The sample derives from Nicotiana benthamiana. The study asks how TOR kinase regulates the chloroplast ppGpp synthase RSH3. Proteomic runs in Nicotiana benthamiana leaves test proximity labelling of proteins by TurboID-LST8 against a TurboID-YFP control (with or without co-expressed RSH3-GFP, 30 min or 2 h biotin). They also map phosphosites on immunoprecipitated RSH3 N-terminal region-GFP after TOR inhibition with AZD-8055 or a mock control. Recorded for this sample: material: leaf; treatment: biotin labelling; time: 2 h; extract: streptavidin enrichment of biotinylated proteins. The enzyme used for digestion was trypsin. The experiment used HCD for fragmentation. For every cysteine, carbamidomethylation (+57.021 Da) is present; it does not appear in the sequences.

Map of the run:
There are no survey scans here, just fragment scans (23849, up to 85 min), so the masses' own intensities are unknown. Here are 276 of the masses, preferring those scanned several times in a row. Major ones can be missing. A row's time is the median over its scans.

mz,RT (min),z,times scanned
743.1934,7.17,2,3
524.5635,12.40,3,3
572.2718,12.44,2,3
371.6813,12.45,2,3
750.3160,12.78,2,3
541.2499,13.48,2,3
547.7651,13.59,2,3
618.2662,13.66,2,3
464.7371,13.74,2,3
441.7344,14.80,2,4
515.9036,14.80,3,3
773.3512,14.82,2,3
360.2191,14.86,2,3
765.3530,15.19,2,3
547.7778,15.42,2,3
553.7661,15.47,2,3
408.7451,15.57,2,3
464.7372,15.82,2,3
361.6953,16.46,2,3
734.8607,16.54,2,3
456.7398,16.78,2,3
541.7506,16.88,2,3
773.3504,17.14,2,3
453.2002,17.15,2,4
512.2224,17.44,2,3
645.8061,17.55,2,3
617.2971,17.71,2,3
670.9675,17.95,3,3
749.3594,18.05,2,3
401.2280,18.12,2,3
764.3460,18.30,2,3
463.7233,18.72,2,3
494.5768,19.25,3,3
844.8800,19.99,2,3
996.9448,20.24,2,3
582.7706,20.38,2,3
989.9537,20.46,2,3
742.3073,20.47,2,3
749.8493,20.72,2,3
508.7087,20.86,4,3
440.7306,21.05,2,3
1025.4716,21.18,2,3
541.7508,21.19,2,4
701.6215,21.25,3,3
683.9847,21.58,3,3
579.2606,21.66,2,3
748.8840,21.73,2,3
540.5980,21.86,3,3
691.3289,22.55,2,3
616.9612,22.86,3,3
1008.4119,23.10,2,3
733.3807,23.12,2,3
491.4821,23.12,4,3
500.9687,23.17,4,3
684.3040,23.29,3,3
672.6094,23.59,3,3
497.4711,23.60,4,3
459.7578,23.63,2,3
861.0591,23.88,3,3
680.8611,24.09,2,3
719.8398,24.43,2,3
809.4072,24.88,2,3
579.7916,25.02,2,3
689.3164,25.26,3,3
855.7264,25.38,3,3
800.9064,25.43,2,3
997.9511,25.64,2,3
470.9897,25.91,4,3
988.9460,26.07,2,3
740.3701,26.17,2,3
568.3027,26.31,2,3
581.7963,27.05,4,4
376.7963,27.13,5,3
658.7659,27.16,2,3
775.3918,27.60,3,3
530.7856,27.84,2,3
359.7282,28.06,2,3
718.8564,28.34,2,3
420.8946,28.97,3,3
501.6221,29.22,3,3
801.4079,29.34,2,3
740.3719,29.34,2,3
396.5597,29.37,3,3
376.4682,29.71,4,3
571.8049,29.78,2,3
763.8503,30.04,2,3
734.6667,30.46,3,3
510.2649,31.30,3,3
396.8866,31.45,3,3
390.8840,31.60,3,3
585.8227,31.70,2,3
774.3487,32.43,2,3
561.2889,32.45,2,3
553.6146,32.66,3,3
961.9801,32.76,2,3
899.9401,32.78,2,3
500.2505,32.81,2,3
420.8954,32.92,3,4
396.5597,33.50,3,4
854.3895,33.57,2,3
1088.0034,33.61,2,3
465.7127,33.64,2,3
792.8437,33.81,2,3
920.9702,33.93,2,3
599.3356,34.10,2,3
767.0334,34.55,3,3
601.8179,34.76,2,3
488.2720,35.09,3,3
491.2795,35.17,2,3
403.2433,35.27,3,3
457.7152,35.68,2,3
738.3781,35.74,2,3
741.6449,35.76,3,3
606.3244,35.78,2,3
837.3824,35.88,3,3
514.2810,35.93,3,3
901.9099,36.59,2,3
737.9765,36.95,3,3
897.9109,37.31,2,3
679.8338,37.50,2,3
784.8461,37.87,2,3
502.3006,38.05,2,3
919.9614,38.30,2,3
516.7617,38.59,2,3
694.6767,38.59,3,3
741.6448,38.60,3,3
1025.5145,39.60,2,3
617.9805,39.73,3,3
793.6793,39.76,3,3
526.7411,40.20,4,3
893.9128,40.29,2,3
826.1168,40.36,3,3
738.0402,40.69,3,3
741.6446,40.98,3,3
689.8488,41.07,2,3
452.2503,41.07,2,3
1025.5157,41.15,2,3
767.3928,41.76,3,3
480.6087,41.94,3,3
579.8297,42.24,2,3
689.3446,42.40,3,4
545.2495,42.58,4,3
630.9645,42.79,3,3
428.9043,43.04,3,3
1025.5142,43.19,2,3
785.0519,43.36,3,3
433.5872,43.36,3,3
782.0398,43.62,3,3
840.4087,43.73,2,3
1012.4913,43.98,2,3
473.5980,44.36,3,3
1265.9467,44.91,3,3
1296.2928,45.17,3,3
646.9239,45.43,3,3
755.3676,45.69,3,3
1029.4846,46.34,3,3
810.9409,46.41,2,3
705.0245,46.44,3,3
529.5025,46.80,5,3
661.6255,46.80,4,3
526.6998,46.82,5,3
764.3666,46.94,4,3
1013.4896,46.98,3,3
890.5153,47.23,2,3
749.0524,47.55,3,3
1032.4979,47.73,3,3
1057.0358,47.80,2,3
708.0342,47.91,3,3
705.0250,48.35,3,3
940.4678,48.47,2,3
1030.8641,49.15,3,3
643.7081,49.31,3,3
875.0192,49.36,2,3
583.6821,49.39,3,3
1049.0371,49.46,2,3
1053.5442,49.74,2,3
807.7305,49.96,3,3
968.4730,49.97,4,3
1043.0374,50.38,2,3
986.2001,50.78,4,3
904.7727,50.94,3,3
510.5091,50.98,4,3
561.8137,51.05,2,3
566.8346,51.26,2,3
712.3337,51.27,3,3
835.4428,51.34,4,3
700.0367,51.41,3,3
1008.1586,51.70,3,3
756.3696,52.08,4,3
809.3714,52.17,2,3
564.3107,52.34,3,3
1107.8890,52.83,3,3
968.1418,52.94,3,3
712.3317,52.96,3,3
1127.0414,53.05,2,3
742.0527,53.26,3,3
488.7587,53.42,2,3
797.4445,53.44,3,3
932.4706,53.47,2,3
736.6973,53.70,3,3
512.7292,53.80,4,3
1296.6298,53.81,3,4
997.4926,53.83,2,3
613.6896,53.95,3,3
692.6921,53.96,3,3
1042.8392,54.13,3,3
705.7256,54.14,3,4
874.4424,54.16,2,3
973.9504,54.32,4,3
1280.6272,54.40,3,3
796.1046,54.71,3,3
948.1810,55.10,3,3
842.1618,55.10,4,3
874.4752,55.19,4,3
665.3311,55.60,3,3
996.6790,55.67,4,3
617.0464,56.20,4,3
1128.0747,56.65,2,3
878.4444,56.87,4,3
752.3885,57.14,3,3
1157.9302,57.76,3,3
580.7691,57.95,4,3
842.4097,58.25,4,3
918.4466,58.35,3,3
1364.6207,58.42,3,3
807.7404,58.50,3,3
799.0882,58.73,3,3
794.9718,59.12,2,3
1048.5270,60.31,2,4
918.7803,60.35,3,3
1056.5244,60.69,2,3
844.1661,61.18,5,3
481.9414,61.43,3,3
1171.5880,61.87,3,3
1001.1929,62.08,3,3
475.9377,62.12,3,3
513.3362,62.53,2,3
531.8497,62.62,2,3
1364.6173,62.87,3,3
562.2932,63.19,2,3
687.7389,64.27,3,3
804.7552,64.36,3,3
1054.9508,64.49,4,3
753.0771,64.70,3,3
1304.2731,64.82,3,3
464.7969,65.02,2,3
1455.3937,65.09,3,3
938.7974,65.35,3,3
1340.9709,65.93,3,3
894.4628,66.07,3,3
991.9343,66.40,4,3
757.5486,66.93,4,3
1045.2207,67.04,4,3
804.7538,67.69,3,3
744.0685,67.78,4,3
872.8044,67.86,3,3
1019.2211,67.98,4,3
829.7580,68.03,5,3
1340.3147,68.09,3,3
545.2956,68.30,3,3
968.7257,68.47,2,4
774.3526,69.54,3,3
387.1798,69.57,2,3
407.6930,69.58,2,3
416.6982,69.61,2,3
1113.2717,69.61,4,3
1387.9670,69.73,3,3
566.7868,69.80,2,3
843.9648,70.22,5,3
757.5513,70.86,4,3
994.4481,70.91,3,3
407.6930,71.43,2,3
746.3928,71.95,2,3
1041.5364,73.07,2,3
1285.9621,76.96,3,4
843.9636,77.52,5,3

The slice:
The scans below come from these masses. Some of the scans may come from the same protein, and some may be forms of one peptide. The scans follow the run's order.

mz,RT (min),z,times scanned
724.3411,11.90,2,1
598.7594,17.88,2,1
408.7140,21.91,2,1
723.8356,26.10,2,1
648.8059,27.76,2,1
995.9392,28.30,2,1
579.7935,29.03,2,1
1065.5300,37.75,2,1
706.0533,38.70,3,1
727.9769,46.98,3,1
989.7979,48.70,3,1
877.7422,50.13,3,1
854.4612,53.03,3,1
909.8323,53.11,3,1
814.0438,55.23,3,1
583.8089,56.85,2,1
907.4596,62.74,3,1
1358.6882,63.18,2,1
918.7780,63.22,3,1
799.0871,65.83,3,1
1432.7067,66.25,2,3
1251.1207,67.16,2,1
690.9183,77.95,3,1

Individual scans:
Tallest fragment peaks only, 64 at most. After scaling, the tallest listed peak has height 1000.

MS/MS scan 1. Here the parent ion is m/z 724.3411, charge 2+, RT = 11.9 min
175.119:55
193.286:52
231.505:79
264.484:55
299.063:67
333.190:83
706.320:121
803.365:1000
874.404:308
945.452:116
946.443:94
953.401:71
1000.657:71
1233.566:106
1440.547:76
Assignment: LTSSNAAPSSAGNDR
P(correct): 0.90
Next best: -
From: Probable glucan 1,3-alpha-glucosidase (LOC104232756, A0A1U7XCZ1, Nicotiana sylvestris)
Peak labels: 803.365 -> y8, 874.404 -> y9, 706.320 -> y7, 945.452 -> y10, 1233.566 -> y13, 175.119 -> y1

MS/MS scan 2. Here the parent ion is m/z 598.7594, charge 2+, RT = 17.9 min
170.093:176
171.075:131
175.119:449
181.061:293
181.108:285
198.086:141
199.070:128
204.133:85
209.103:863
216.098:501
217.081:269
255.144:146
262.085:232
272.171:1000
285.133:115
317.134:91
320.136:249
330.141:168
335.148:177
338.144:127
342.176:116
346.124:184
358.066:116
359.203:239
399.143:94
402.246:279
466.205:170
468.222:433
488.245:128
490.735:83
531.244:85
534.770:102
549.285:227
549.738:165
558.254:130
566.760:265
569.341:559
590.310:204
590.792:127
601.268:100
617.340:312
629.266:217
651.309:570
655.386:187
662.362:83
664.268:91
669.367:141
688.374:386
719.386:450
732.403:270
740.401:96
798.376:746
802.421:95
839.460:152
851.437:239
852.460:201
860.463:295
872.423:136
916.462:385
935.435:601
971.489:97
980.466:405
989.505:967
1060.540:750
Assignment: NM[Oxidation]HFYSEPR
P(correct): 0.99
Next best: -
From: Chloroplast stem-loop binding protein of 41 kDa a, chloroplastic (LOC104242851, A0A1U7YBU4, Nicotiana sylvestris)
Peak labels: 272.171 -> y2, 798.376 -> y6, 935.435 -> y7, 651.309 -> y5, 175.119 -> y1, 468.222 -> y7 2+, 566.760 -> precursor-CH4SO 2+, 262.085 -> b2, 335.148 -> b3-CH4SO, 255.144 -> y2-NH3, 198.086 -> b2-CH4SO, 488.245 -> y4, 399.143 -> b3
Probable co-eluting peptide: HAEQYPIPSR [z=2] - 209.103 -> b2, 338.144 -> b3, 359.203 -> y3, 466.205 -> b4, 569.341 -> y5, 629.266 -> b5, 732.403 -> y6, 860.463 -> y7, 989.505 -> y8, 1060.540 -> y9

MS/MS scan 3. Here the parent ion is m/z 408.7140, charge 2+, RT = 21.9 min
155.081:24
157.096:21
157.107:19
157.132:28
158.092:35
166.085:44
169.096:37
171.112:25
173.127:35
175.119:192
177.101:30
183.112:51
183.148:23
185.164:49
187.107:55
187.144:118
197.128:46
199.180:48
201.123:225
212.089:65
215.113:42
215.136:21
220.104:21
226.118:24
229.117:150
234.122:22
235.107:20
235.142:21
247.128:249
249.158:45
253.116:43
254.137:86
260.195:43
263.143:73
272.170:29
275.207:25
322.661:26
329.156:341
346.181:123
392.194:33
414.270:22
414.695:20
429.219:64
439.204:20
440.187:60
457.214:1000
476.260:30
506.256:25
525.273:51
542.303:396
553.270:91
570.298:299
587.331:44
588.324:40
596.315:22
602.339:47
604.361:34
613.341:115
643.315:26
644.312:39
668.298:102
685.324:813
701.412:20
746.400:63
Assignment: RGDQLDL
P(correct): 0.98
Next best: -
From: Cytochrome b6-f complex subunit 5 (petG, Q3C1L0, Nicotiana sylvestris)
Peak labels: 457.214 -> b4, 685.324 -> b6, 542.303 -> a5, 329.156 -> b3, 570.298 -> b5, 247.128 -> y2, 229.117 -> y2-H2O, 668.298 -> b6-NH3, 553.270 -> b5-NH3, 429.219 -> a4, 440.187 -> b4-NH3, 220.104 -> b4-H2O 2+, 439.204 -> b4-H2O

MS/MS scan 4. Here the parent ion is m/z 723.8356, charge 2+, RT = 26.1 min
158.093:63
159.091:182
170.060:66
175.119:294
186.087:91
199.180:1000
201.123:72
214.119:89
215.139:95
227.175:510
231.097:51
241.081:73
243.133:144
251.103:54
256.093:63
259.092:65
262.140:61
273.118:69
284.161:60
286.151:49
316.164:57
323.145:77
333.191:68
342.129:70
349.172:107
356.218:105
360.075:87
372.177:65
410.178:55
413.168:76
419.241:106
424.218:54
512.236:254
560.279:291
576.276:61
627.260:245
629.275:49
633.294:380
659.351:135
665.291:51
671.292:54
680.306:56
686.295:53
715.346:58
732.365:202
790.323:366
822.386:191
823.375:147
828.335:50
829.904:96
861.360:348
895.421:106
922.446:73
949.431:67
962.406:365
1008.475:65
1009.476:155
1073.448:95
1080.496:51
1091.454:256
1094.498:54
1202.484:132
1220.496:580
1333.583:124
Assignment: LLEETAYDYSDK
P(correct): 0.99
Next best: -
From: Metal transporter Nramp3-like (LOC104243303, A0A1U7XXS6, Nicotiana sylvestris)
Peak labels: 199.180 -> a2, 1220.496 -> y10, 227.175 -> b2, 790.323 -> y6, 962.406 -> y8, 861.360 -> y7, 1091.454 -> y9, 512.236 -> y4, 627.260 -> y5, 243.133 -> internal-LE, 1202.484 -> y10-H2O, 1333.583 -> y11, 349.172 -> y3, 356.218 -> b3, 215.139 -> internal-LE-CO, 1073.448 -> y9-H2O, 241.081 -> internal-EE-H2O, 259.092 -> internal-EE, 372.177 -> internal-LEE, 262.140 -> y2, 251.103 -> internal-YS, 1080.496 -> b9-H2O, 231.097 -> internal-ET

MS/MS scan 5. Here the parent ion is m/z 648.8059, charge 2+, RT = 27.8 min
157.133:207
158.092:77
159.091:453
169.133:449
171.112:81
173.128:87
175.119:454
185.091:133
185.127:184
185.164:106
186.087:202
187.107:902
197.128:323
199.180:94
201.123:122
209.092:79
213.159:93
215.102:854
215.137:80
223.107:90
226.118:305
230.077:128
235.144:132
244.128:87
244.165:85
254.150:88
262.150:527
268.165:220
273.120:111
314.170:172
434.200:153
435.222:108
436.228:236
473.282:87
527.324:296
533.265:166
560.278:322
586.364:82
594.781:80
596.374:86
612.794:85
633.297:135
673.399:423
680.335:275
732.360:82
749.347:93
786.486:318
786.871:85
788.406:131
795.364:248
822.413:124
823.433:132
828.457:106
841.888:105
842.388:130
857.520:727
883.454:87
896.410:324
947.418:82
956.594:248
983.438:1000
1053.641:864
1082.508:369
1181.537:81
Assignment: DVVSTDFVGDSR
P(correct): 0.99
Next best: -
From: Glyceraldehyde-3-phosphate dehydrogenase, cytosolic (GAPC, P09094, Nicotiana tabacum)
Peak labels: 983.438 -> y9, 187.107 -> a2, 215.102 -> b2, 262.150 -> y2, 175.119 -> y1, 1082.508 -> y10, 896.410 -> y8, 680.335 -> y6, 795.364 -> y7, 314.170 -> b3, 533.265 -> y5, 434.200 -> y4, 158.092 -> y1-NH3

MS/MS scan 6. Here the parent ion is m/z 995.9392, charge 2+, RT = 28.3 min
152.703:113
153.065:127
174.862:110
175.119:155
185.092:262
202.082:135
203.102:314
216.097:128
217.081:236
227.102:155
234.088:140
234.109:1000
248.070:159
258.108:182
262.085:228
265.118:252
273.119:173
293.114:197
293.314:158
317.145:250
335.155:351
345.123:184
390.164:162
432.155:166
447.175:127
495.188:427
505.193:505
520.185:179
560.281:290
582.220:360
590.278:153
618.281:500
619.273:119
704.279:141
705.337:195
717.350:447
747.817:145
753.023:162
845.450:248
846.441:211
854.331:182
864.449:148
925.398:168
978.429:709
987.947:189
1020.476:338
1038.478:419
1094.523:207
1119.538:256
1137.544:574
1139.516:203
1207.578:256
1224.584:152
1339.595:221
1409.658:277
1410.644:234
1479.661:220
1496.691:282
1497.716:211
Assignment: EYKPEYDIVSNASCTTN
P(correct): 0.99
Next best: -
From: Glyceraldehyde-3-phosphate dehydrogenase, cytosolic (GAPC, P09094, Nicotiana tabacum)
Peak labels: 234.109 -> y2, 1137.544 -> b9, 505.193 -> internal-PEYD, 618.281 -> internal-PEYDI, 717.350 -> internal-PEYDIV, 495.188 -> y4, 1038.478 -> b8, 582.220 -> y5, 335.155 -> y3, 1020.476 -> b8-H2O, 203.102 -> internal-TT, 1496.691 -> b13, 1409.658 -> b12, 185.092 -> internal-TT-H2O, 1119.538 -> b9-H2O, 265.118 -> a2, 317.145 -> y3-H2O, 217.081 -> y2-NH3, 262.085 -> internal-CT, 1479.661 -> b13-NH3, 293.114 -> b2, 705.337 -> b12 2+, 854.331 -> y8, 273.119 -> internal-SNA, 925.398 -> b7, 390.164 -> internal-PEY, 248.070 -> internal-SC, 227.102 -> internal-PE, 1224.584 -> b10, 202.082 -> internal-SN, 216.097 -> y2-H2O

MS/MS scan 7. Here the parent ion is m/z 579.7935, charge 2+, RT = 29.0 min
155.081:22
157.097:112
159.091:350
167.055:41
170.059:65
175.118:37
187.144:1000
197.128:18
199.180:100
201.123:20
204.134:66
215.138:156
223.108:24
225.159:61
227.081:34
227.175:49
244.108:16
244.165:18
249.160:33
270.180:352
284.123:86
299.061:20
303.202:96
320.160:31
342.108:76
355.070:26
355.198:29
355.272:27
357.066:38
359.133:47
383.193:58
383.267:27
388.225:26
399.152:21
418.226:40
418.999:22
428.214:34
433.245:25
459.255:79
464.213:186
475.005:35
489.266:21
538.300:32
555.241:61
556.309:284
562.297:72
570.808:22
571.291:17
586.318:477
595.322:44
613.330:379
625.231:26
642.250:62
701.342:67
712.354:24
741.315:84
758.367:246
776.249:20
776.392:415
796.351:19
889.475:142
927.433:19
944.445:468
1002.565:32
Assignment: TIWGDPADVGK
P(correct): 0.99
Next best: -
From: Chloroplast stem-loop binding protein of 41 kDa a, chloroplastic (LOC104242851, A0A1U7YBU4, Nicotiana sylvestris)
Peak labels: 187.144 -> a2, 586.318 -> y6, 944.445 -> y9, 159.091 -> imm W, 758.367 -> y8, 464.213 -> y9-NH3 2+, 215.138 -> b2, 157.097 -> internal-VG, 303.202 -> y3, 284.123 -> internal-DPA, 701.342 -> y7, 204.134 -> y2, 383.193 -> internal-PADV, 359.133 -> internal-WGD, 418.226 -> y4, 399.152 -> internal-DPAD, 489.266 -> y5, 197.128 -> b2-H2O, 244.108 -> internal-WG

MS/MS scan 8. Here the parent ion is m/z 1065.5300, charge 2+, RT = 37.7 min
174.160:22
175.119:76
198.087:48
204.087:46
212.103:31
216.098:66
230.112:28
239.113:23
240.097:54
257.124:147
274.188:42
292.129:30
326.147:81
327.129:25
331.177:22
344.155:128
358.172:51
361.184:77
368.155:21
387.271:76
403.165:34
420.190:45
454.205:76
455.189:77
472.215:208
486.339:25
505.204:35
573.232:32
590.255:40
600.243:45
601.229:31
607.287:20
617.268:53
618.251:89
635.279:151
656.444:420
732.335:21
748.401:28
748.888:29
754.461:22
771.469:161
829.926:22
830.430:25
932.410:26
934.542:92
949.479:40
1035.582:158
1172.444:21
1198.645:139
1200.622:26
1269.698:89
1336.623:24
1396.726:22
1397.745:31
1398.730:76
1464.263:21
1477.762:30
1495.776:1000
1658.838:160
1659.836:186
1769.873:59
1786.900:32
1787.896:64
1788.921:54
Assignment: NTQQYPEAYTYN[Deamidated]GIVIVR
P(correct): 0.99
Next best: -
From: Sulfate transporter 4.1, chloroplastic-like (LOC104227828, A0A1U7WMG2, Nicotiana sylvestris)
Peak labels: 1495.776 -> y13, 656.444 -> y6, 472.215 -> b4, 1659.836 -> y14 isotope, 771.469 -> y7, 1658.838 -> y14, 1035.582 -> y9, 635.279 -> b5, 257.124 -> internal-QQ, 1198.645 -> y10, 344.155 -> b3, 934.542 -> y8, 618.251 -> b5-NH3, 326.147 -> b3-H2O, 455.189 -> b4-NH3, 454.205 -> b4-H2O, 387.271 -> y3, 1398.730 -> y12, 175.119 -> y1, 216.098 -> b2, 1787.896 -> y15 isotope, 1769.873 -> y15-NH3, 617.268 -> b5-H2O, 358.172 -> internal-TQQ, 198.087 -> b2-H2O, 420.190 -> internal-QQY, 274.188 -> y2, 949.479 -> y16-NH3 2+, 1786.900 -> y15, 212.103 -> internal-TQ-H2O, 292.129 -> internal-QY, 1477.762 -> y13-H2O, 748.401 -> y13 2+, 230.112 -> internal-TQ, 932.410 -> b8, 327.129 -> b3-NH3, 830.430 -> y14 2+ isotope, 486.339 -> y4, 829.926 -> y14 2+, 732.335 -> b6, 607.287 -> a5

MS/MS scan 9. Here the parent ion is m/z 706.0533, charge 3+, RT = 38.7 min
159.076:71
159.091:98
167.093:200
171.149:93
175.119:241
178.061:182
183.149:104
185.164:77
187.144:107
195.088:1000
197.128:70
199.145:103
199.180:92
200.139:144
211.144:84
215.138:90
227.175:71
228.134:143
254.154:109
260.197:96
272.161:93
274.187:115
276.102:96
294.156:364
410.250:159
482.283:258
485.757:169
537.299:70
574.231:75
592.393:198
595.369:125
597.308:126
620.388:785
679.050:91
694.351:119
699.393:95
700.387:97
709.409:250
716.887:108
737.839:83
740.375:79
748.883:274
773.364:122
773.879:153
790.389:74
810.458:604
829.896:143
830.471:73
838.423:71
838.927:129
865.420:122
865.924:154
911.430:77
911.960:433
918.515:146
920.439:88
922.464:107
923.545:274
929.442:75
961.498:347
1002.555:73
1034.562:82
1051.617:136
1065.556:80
Assignment: GRPVPIPGSGM[Oxidation]QLTNIAHVR
P(correct): 0.99
Next best: -
From: Chloroplast stem-loop binding protein of 41 kDa a, chloroplastic (LOC104242851, A0A1U7YBU4, Nicotiana sylvestris)
Peak labels: 620.388 -> b6, 810.458 -> y7, 294.156 -> b3-NH3, 748.883 -> y14 2+, 923.545 -> y8, 482.283 -> y4, 709.409 -> y6, 175.119 -> y1, 592.393 -> a6, 410.250 -> b4, 918.515 -> b10, 200.139 -> internal-NI-CO, 228.134 -> internal-NI, 597.308 -> b12 2+, 595.369 -> y5, 274.187 -> y2, 254.154 -> b5 2+, 716.887 -> y14-CH4SO 2+, 187.144 -> internal-LT-CO, 183.149 -> internal-PI-CO, 700.387 -> precursor-NH3 3+, 276.102 -> internal-M[Oxidation]Q, 215.138 -> internal-LT, 211.144 -> internal-PI, 1034.562 -> y9-NH3, 1065.556 -> b11, 740.375 -> y14-NH3 2+, 574.231 -> internal-PGSGM[Oxidation]Q, 197.128 -> internal-PV

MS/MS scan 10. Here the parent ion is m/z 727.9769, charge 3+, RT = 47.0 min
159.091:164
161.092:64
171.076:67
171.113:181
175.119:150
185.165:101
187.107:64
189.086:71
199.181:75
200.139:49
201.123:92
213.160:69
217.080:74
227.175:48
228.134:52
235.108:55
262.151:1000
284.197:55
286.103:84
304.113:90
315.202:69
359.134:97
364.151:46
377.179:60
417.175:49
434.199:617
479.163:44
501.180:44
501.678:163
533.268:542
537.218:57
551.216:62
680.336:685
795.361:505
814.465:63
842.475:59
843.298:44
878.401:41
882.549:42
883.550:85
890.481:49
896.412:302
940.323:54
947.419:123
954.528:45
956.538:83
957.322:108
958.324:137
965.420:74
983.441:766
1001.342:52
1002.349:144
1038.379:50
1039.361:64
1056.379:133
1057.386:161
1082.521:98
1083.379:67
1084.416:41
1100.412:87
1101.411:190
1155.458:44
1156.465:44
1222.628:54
Relative to scan 5, the neutral mass is about 885.31 Da heavier. The peaks in common include scan 5's y1, y2, y4, y5, y6, y7, y8 and y9. Moved by the same mass: that scan's b2 to 1100.412 (b10 here).
Assignment: GILGFTEDDVVSTDFVGDSR and an iron(III) ion in place of three protons (+52.911 Da), position not fixed by the fragments
P(correct): 0.90
Next best: -
From: Glyceraldehyde-3-phosphate dehydrogenase, cytosolic (GAPC, P09094, Nicotiana tabacum)
Peak labels: 262.151 -> y2, 983.441 -> y9, 680.336 -> y6, 434.199 -> y4, 533.268 -> y5, 795.361 -> y7, 896.412 -> y8, 171.113 -> b2, 175.119 -> y1, 304.113 -> internal-STD, 1100.412 -> b10, 286.103 -> internal-STD-H2O, 199.181 -> internal-IL-CO, 217.080 -> internal-TD, 189.086 -> internal-ST, 171.076 -> internal-ST-H2O, 161.092 -> internal-ST-CO, 187.107 -> internal-VS, 377.179 -> y3, 284.197 -> b3, 1001.342 -> b9, 417.175 -> y4-NH3, 227.175 -> internal-IL, 364.151 -> internal-TDF, 878.401 -> y8-H2O

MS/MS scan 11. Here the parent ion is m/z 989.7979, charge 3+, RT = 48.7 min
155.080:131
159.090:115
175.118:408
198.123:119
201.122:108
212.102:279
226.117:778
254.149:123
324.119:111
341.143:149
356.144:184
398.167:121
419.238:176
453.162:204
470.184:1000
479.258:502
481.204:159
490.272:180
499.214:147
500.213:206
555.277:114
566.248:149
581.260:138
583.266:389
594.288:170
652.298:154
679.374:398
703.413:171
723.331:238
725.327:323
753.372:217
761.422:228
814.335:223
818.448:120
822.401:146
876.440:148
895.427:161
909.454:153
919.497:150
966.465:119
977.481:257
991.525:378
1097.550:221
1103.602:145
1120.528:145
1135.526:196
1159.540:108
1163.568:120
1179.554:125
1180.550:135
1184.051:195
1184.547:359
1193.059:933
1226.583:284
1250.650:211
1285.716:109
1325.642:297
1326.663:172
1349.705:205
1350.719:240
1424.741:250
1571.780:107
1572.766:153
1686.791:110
Assignment: NPEEIPWGEAGAEYVVESTGVFTDKDK
P(correct): 0.90
Next best: -
From: a variant or close relative of Glyceraldehyde-3-phosphate dehydrogenase, cytosolic (GAPC, P09094, Nicotiana tabacum)
Peak labels: 470.184 -> b4, 1193.059 -> y22 2+, 583.266 -> b5, 1184.547 -> y22-NH3 2+, 1325.642 -> y12, 1226.583 -> y11, 212.102 -> b2, 1097.550 -> y10, 753.372 -> y6, 453.162 -> b4-NH3, 1135.526 -> y21-H2O 2+, 1184.051 -> y22-H2O 2+, 356.144 -> internal-PEE, 909.454 -> y8, 566.248 -> b5-NH3, 341.143 -> b3, 159.090 -> imm W, 555.277 -> a5, 324.119 -> b3-NH3

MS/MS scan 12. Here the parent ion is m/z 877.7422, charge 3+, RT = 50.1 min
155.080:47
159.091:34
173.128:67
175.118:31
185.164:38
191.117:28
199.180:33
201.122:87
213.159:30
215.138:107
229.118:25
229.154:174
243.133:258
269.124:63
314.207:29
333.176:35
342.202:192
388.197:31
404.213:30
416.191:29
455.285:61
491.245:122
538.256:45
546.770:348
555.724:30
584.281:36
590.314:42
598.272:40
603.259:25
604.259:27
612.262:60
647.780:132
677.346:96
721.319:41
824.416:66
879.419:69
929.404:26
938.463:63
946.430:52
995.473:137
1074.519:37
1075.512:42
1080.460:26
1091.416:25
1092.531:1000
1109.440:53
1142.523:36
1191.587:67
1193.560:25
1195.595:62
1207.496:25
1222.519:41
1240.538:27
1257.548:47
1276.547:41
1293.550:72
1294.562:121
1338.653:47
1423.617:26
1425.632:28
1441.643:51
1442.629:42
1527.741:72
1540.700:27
Assignment: IEVLLGSDDGGLAFVPGNFSVSAGEK + an iron(III) ion in place of three protons (+52.911 Da) (site open)
P(correct): 0.90
Next best: -
From: Plastocyanin A'/A'' (P35476, Nicotiana tabacum)
Peak labels: 1092.531 -> y11, 546.770 -> y11 2+, 243.133 -> b2, 342.202 -> b3, 995.473 -> y10, 491.245 -> y5, 215.138 -> a2, 677.346 -> y7, 201.122 -> internal-EV-CO, 1293.550 -> b13, 1191.587 -> y12, 824.416 -> y8, 938.463 -> y9, 269.124 -> internal-PGN, 455.285 -> b4, 1109.440 -> b11, 155.080 -> internal-PG, 1338.653 -> y13, 538.256 -> y11-NH3 2+, 590.314 -> y6, 1075.512 -> y11-NH3, 1222.519 -> b12, 185.164 -> internal-VL-CO, 1074.519 -> y11-H2O, 333.176 -> y3, 213.159 -> internal-VL, 404.213 -> y4, 314.207 -> a3, 416.191 -> internal-PGNF, 1080.460 -> y22-NH3 2+, 1091.416 -> b11-H2O, 229.118 -> internal-EV

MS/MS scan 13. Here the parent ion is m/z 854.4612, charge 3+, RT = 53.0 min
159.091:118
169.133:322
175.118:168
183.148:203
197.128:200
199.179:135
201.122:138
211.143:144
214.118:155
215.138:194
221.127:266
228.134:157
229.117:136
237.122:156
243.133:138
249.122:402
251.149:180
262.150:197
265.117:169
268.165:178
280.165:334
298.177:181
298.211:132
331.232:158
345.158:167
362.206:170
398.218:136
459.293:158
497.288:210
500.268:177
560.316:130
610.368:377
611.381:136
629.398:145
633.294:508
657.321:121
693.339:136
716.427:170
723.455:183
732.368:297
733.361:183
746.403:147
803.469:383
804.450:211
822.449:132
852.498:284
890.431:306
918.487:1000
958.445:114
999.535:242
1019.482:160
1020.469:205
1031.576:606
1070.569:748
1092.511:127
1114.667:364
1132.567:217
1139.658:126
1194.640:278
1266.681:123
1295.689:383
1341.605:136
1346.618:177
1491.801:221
Assignment: IHFVILEM[Oxidation]APVTYIDSSAVQALK
P(correct): 0.99
Next best: -
From: Sulfate transporter 4.1, chloroplastic-like (LOC104227828, A0A1U7WMG2, Nicotiana sylvestris)
Peak labels: 918.487 -> y9, 1070.569 -> b9, 1031.576 -> y10, 803.469 -> y8, 1295.689 -> y12, 610.368 -> b5, 280.165 -> internal-PVT-H2O, 169.133 -> internal-PV-CO, 852.498 -> b7, 1194.640 -> y11, 999.535 -> b8, 1491.801 -> y14, 497.288 -> b4, 197.128 -> internal-PV, 215.138 -> internal-LE-CO, 723.455 -> b6, 298.177 -> internal-PVT, 251.149 -> b2, 268.165 -> internal-APV, 500.268 -> b8 2+, 716.427 -> y7, 265.117 -> internal-TY, 459.293 -> y4, 331.232 -> y3, 228.134 -> internal-VQ, 237.122 -> internal-TY-CO, 746.403 -> y14 2+, 629.398 -> y6, 201.122 -> internal-VT, 243.133 -> internal-LE, 398.218 -> b3, 229.117 -> internal-ID, 822.449 -> b14 2+, 1266.681 -> b11

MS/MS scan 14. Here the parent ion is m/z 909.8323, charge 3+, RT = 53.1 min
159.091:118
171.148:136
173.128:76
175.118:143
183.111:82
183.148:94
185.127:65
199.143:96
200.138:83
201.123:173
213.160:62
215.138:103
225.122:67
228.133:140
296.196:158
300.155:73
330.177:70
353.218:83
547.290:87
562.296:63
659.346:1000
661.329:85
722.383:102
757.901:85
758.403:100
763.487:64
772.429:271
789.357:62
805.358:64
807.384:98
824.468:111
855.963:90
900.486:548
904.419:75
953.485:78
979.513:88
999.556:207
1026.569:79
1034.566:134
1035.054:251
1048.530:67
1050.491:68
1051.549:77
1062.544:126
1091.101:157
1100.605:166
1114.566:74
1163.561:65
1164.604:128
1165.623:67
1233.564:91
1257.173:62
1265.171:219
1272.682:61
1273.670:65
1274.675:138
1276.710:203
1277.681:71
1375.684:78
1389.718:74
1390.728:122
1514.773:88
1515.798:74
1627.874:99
Assignment: VVSNFIAQAIRDEALTVQLPGTQTR
P(correct): 0.99
Next best: -
From: UDP-glucuronate decarboxylase (LOC104211852, A0A1U7UYP2, Nicotiana sylvestris)
Peak labels: 659.346 -> y6, 900.486 -> y8, 772.429 -> y7, 1265.171 -> y23 2+, 999.556 -> y9, 201.123 -> internal-TV, 1100.605 -> y10, 1091.101 -> y20 2+, 175.118 -> y1, 228.133 -> internal-VQ, 171.148 -> a2, 1034.566 -> y19 2+, 215.138 -> internal-LT, 722.383 -> b13 2+, 758.403 -> b14 2+ isotope, 1627.874 -> b15, 199.143 -> b2, 855.963 -> b16-H2O 2+, 547.290 -> b5, 757.901 -> b14 2+, 200.138 -> internal-VQ-CO, 183.111 -> internal-TV-H2O, 1026.569 -> b10-NH3, 173.128 -> internal-TV-CO, 330.177 -> y6 2+, 185.127 -> internal-IA, 562.296 -> y5

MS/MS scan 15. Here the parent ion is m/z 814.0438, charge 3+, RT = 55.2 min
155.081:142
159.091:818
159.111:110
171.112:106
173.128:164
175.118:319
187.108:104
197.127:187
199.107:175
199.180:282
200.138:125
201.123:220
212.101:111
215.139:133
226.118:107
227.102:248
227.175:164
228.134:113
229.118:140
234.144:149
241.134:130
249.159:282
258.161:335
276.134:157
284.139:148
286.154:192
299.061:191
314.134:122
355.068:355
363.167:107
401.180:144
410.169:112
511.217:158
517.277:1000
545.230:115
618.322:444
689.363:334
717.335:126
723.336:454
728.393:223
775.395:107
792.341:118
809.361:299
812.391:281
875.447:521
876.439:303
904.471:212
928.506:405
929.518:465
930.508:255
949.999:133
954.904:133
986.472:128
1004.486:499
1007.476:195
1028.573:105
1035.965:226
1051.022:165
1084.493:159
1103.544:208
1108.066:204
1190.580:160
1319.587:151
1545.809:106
Assignment: WVDFFNPESQSVEWATPWSK
P(correct): 0.99
Next best: -
From: Chlorophyll a-b binding protein, chloroplastic (LOC104221518, A0A1U7W9G7, Nicotiana sylvestris)
Peak labels: 517.277 -> y4, 159.091 -> imm W, 875.447 -> y7, 1004.486 -> y8, 618.322 -> y5, 258.161 -> a2, 689.363 -> y6, 809.361 -> b6, 1103.544 -> y9, 286.154 -> b2, 1190.580 -> y10, 234.144 -> y2, 401.180 -> b3, 986.472 -> y8-H2O, 314.134 -> internal-PES, 792.341 -> b6-NH3, 410.169 -> internal-DFF

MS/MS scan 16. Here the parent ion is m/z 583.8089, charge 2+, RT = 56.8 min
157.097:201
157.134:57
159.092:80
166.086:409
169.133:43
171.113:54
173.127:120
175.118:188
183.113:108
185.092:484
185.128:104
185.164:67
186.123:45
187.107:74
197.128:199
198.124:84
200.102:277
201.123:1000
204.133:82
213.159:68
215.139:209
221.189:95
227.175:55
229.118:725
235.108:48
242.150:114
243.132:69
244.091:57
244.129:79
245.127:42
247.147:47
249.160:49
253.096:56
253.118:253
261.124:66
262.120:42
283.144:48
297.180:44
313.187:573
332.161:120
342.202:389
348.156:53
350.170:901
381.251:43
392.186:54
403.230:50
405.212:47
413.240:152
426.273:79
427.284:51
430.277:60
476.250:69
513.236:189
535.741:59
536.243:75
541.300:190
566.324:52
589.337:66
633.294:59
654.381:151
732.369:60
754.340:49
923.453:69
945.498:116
Assignment: DLLAQLYPSF
P(correct): 0.99
Next best: -
From: Photosystem I P700 chlorophyll a apoprotein A1 (psaA, Q3C1H8, Nicotiana sylvestris)
Peak labels: 201.123 -> a2, 350.170 -> y3, 229.118 -> b2, 313.187 -> internal-LAQ, 185.092 -> internal-PS, 166.086 -> y1, 342.202 -> b3, 200.102 -> internal-AQ, 253.118 -> y2, 157.097 -> internal-PS-CO, 541.300 -> b5, 513.236 -> y4, 413.240 -> b4, 654.381 -> b6, 332.161 -> y3-H2O, 242.150 -> internal-QL, 185.128 -> internal-LA, 426.273 -> internal-LLAQ, 476.250 -> internal-AQLY, 261.124 -> internal-YP, 157.134 -> internal-LA-CO, 227.175 -> internal-LL, 348.156 -> internal-YPS, 235.108 -> y2-H2O, 405.212 -> internal-QLY

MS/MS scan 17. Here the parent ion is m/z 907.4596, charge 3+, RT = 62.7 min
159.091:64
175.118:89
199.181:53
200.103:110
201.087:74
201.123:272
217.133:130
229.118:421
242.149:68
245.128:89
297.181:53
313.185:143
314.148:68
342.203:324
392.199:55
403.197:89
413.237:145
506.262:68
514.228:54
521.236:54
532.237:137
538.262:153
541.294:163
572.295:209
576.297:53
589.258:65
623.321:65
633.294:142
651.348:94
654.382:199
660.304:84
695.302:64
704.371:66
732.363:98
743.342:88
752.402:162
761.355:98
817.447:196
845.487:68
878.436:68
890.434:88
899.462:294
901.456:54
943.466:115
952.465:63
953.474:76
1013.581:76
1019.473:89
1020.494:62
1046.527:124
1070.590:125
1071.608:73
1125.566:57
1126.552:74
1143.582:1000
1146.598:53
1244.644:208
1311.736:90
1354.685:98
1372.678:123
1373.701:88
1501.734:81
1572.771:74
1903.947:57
Compared with scan 16, this peptide measures about 1553.75 Da heavier. Recurring here: that scan's b2, b3, b4, b5 and b6.
Assignment: DLLAQLYPSFAEGATPFFTLNW[Trp->Kynurenin]SK
P(correct): 0.80
Next best: -
From: Photosystem I P700 chlorophyll a apoprotein A1 (psaA, Q3C1H8, Nicotiana sylvestris), if the peptide is right
Peak labels: 1143.582 -> y9, 229.118 -> b2, 342.203 -> b3, 899.462 -> y7, 201.123 -> a2, 572.295 -> y9 2+, 1244.644 -> y10, 654.382 -> b6, 817.447 -> b7, 541.294 -> b5, 752.402 -> y6, 538.262 -> y4, 413.237 -> b4, 313.185 -> internal-LAQ, 532.237 -> internal-PSFAE, 217.133 -> internal-PF-CO, 1046.527 -> y8, 1372.678 -> y12, 943.466 -> y17-H2O 2+, 200.103 -> internal-AQ, 1354.685 -> y12-H2O, 651.348 -> y5, 245.128 -> internal-PF, 403.197 -> internal-PSFA, 1501.734 -> y13, 1572.771 -> y14, 201.087 -> internal-AE, 1126.552 -> y9-NH3, 242.149 -> internal-QL, 589.258 -> internal-PSFAEG, 159.091 -> imm W, 952.465 -> y17 2+, 1125.566 -> y9-H2O, 392.199 -> internal-PFF, 521.236 -> y4-NH3, 901.456 -> precursor-H2O 3+

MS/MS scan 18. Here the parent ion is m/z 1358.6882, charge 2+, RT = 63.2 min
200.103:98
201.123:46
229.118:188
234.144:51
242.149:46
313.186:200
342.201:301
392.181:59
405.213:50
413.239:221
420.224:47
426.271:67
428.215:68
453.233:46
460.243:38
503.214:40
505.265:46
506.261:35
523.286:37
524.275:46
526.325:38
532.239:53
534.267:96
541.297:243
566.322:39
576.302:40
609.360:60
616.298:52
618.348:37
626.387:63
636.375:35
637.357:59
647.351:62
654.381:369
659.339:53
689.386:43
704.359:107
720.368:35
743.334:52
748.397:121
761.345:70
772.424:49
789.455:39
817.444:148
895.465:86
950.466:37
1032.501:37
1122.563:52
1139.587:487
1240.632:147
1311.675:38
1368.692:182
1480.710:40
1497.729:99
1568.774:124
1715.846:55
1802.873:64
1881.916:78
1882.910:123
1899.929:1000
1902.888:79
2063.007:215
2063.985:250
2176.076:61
Relative to scan 16, the neutral mass is about 1549.76 Da heavier. The peaks in common include that scan's b2, b3, b4, b5 and b6. Moved by the same mass: scan 16's y1 to 1715.846 (y15 here), y2 to 1802.873 (y16 here), y3 to 1899.929 (y17 here).
Assignment: DLLAQLYPSFAEGATPFFTLNWSK
P(correct): 0.99
Next best: -
From: Photosystem I P700 chlorophyll a apoprotein A1 (psaA, Q3C1H8, Nicotiana sylvestris)
Peak labels: 1899.929 -> y17, 1139.587 -> y9, 654.381 -> b6, 342.201 -> b3, 541.297 -> b5, 413.239 -> b4, 313.186 -> internal-LAQ, 229.118 -> b2, 1368.692 -> y12, 817.444 -> b7, 1240.632 -> y10, 1568.774 -> y14, 1882.910 -> y17-NH3, 748.397 -> y6, 1497.729 -> y13, 200.103 -> internal-AQ, 534.267 -> y4, 895.465 -> y7, 1881.916 -> y17-H2O, 426.271 -> internal-LLAQ, 1802.873 -> y16, 626.387 -> a6, 647.351 -> y5, 2176.076 -> y19, 637.357 -> b6-NH3, 1715.846 -> y15, 532.239 -> internal-PSFAE, 1122.563 -> y9-NH3, 234.144 -> y2, 405.213 -> internal-QLY, 420.224 -> y3, 201.123 -> a2, 524.275 -> b5-NH3, 242.149 -> internal-QL, 1480.710 -> y13-NH3, 789.455 -> a7, 1311.675 -> y11, 523.286 -> b5-H2O, 950.466 -> y17 2+, 636.375 -> b6-H2O, 720.368 -> internal-PFFTLN

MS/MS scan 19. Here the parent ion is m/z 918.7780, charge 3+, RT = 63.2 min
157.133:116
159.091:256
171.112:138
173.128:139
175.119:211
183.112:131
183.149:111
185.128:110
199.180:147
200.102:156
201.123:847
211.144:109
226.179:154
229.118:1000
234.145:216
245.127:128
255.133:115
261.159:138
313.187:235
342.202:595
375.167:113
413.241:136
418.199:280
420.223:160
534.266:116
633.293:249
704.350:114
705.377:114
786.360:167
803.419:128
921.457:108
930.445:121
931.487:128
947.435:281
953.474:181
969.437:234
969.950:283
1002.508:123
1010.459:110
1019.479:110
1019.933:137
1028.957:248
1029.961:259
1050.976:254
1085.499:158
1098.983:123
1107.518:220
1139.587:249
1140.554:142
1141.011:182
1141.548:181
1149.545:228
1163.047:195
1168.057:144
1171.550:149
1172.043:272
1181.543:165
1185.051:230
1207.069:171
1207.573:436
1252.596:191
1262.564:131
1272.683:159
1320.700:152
Assignment: DLLAQLYPSFAEGATPFFTLNWSK + a potassium ion in place of a proton (+37.956 Da) (site open)
P(correct): 0.40
Next best: -
From: Photosystem I P700 chlorophyll a apoprotein A1 (psaA, Q3C1H8, Nicotiana sylvestris), if the peptide is right
Peak labels: 229.118 -> b2, 201.123 -> a2, 342.202 -> b3, 1207.573 -> y21 2+ isotope, 1172.043 -> y20 2+ isotope, 159.091 -> imm W, 1050.976 -> y18 2+, 1139.587 -> y9, 313.187 -> internal-LAQ, 969.437 -> y17 2+, 1107.518 -> y19 2+, 234.145 -> y2, 1207.069 -> y21 2+, 420.223 -> y3, 1171.550 -> y20 2+, 413.241 -> b4, 534.266 -> y4

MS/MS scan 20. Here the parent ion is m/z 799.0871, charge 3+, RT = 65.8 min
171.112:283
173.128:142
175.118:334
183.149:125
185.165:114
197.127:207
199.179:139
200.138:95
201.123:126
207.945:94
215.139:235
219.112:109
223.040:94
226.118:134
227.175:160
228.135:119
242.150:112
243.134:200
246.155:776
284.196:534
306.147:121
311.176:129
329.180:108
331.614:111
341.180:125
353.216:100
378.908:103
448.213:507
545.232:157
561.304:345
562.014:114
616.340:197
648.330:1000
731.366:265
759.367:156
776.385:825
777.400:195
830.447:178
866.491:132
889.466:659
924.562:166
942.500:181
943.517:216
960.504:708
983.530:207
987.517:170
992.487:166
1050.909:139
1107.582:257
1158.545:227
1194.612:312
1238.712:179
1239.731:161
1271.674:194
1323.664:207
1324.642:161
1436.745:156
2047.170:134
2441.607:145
Assignment: GIIINTFAELESFALQSLSDAR
P(correct): 0.99
Next best: -
From: Glycosyltransferase (UGT71AT4, A0A977TID5, Nicotiana benthamiana)
Peak labels: 648.330 -> y6, 776.385 -> y7, 246.155 -> y2, 960.504 -> y9, 889.466 -> y8, 284.196 -> b3, 448.213 -> y4, 561.304 -> y5, 175.118 -> y1, 1194.612 -> y11, 171.112 -> b2, 1107.582 -> y10, 215.139 -> internal-EL-CO, 1323.664 -> y12, 243.134 -> internal-EL, 942.500 -> b9-NH3, 227.175 -> internal-II, 1436.745 -> y13, 759.367 -> y7-NH3, 173.128 -> internal-SL-CO, 199.179 -> internal-II-CO, 201.123 -> internal-SL, 228.135 -> internal-IN, 242.150 -> internal-LQ, 219.112 -> internal-FA, 329.180 -> internal-INT, 200.138 -> internal-IN-CO

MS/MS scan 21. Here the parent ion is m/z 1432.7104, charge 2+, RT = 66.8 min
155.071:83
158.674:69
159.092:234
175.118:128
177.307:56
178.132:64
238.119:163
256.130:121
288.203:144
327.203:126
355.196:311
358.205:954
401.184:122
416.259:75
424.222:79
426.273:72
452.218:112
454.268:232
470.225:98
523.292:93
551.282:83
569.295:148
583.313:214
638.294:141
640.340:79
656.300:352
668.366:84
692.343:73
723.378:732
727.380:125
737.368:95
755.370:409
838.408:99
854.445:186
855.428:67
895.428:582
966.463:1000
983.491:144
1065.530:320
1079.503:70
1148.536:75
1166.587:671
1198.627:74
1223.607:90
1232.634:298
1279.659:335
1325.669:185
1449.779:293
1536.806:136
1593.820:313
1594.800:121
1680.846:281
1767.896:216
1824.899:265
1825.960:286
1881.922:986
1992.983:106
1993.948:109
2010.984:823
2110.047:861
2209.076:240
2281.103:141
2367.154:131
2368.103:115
Assignment: no confident match

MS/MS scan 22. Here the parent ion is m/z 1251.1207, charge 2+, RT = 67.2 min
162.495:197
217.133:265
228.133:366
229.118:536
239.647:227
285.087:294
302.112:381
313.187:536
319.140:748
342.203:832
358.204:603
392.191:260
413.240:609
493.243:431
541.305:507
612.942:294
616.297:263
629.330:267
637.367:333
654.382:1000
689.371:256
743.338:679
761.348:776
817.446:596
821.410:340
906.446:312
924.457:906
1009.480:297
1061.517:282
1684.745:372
Against scan 18, the neutral mass is about 215.14 Da lighter. The peaks in common include that scan's b2, b3, b4, b6 and b7. Shifted by that mass: scan 18's y4 to 319.140 (y2 here), y9 to 924.457 (y7 here).
Assignment: DLLAQLYPSFAEGATPFFTLNW
P(correct): 0.90
Next best: -
From: Photosystem I P700 chlorophyll a apoprotein A1 (psaA, Q3C1H8, Nicotiana sylvestris)
Peak labels: 654.382 -> b6, 924.457 -> y7, 342.203 -> b3, 319.140 -> y2, 413.240 -> b4, 817.446 -> b7, 229.118 -> b2, 313.187 -> internal-LAQ, 493.243 -> internal-TPFF, 302.112 -> y2-NH3, 228.133 -> internal-LN, 906.446 -> y7-H2O

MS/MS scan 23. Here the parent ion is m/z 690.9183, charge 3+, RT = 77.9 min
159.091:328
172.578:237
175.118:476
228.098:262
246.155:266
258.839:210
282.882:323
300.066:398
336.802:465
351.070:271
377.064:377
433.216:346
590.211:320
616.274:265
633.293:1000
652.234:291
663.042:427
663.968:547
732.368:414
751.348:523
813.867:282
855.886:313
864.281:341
Assignment: unknown

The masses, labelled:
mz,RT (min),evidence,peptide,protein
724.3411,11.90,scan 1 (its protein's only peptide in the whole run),LTSSNAAPSSAGNDR,"Probable glucan 1,3-alpha-glucosidase (A0A1U7XCZ1) (rests on one peptide)"
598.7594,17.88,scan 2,NM[Oxidation]HFYSEPR,"Chloroplast stem-loop binding protein of 41 kDa a, chloroplastic (A0A1U7YBU4)"
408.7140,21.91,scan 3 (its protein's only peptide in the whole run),RGDQLDL,petG (rests on one peptide)
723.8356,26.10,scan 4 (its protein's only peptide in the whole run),LLEETAYDYSDK,Metal transporter Nramp3-like (A0A1U7XXS6) (rests on one peptide)
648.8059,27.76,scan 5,DVVSTDFVGDSR,GAPC
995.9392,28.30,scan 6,EYKPEYDIVSNASCTTN,GAPC
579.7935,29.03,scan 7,TIWGDPADVGK,"Chloroplast stem-loop binding protein of 41 kDa a, chloroplastic (A0A1U7YBU4)"
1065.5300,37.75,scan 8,NTQQYPEAYTYN[Deamidated]GIVIVR,"Sulfate transporter 4.1, chloroplastic-like (A0A1U7WMG2)"
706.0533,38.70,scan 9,GRPVPIPGSGM[Oxidation]QLTNIAHVR,"Chloroplast stem-loop binding protein of 41 kDa a, chloroplastic (A0A1U7YBU4)"
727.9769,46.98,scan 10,GILGFTEDDVVSTDFVGDSR with an iron(III) ion in place of three protons (+52.911 Da); the site is not settled,GAPC
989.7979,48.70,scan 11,NPEEIPWGEAGAEYVVESTGVFTDKDK,a variant or close relative of GAPC
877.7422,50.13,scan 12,IEVLLGSDDGGLAFVPGNFSVSAGEK with an iron(III) ion in place of three protons (+52.911 Da); the site is not settled,Plastocyanin A'/A'' (P35476)
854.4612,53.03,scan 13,IHFVILEM[Oxidation]APVTYIDSSAVQALK,"Sulfate transporter 4.1, chloroplastic-like (A0A1U7WMG2)"
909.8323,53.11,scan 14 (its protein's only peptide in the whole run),VVSNFIAQAIRDEALTVQLPGTQTR,UDP-glucuronate decarboxylase (A0A1U7UYP2) (rests on one peptide)
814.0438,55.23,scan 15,WVDFFNPESQSVEWATPWSK,"Chlorophyll a-b binding protein, chloroplastic (A0A1U7W9G7)"
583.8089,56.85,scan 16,DLLAQLYPSF,psaA
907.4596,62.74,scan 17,DLLAQLYPSFAEGATPFFTLNW[Trp->Kynurenin]SK (uncertain),"psaA, if the peptide is right"
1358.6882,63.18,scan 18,DLLAQLYPSFAEGATPFFTLNWSK,psaA
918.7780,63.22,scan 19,DLLAQLYPSFAEGATPFFTLNWSK with a potassium ion in place of a proton (+37.956 Da) (unlocalised) (only a guess),"psaA, if the peptide is right"
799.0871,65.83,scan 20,GIIINTFAELESFALQSLSDAR,UGT71AT4
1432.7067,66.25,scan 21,not assigned,-
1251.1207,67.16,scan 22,DLLAQLYPSFAEGATPFFTLNW,psaA
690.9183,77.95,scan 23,not assigned,-

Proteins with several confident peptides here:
- Scans 2, 7 and 9: 3 peptides of Chloroplast stem-loop binding protein of 41 kDa a, chloroplastic (LOC104242851, A0A1U7YBU4, Nicotiana sylvestris). These scans cover residues 137-147, 254-273 and 341-349 of its 402 residues.
- Scans 5, 6, 10 and 11: 4 peptides of Glyceraldehyde-3-phosphate dehydrogenase, cytosolic (GAPC, P09094, Nicotiana tabacum) or of its close relatives.
- Scans 8 and 13: 2 peptides of Sulfate transporter 4.1, chloroplastic-like (LOC104227828, A0A1U7WMG2, Nicotiana sylvestris). These scans cover residues 519-536 and 573-595 of its 712 residues.
- Scans 16, 18 and 22: 3 peptides of Photosystem I P700 chlorophyll a apoprotein A1 (psaA, Q3C1H8, Nicotiana sylvestris). These scans cover residues 245-268 of its 750 residues. Scans 17 and 19 may belong here too.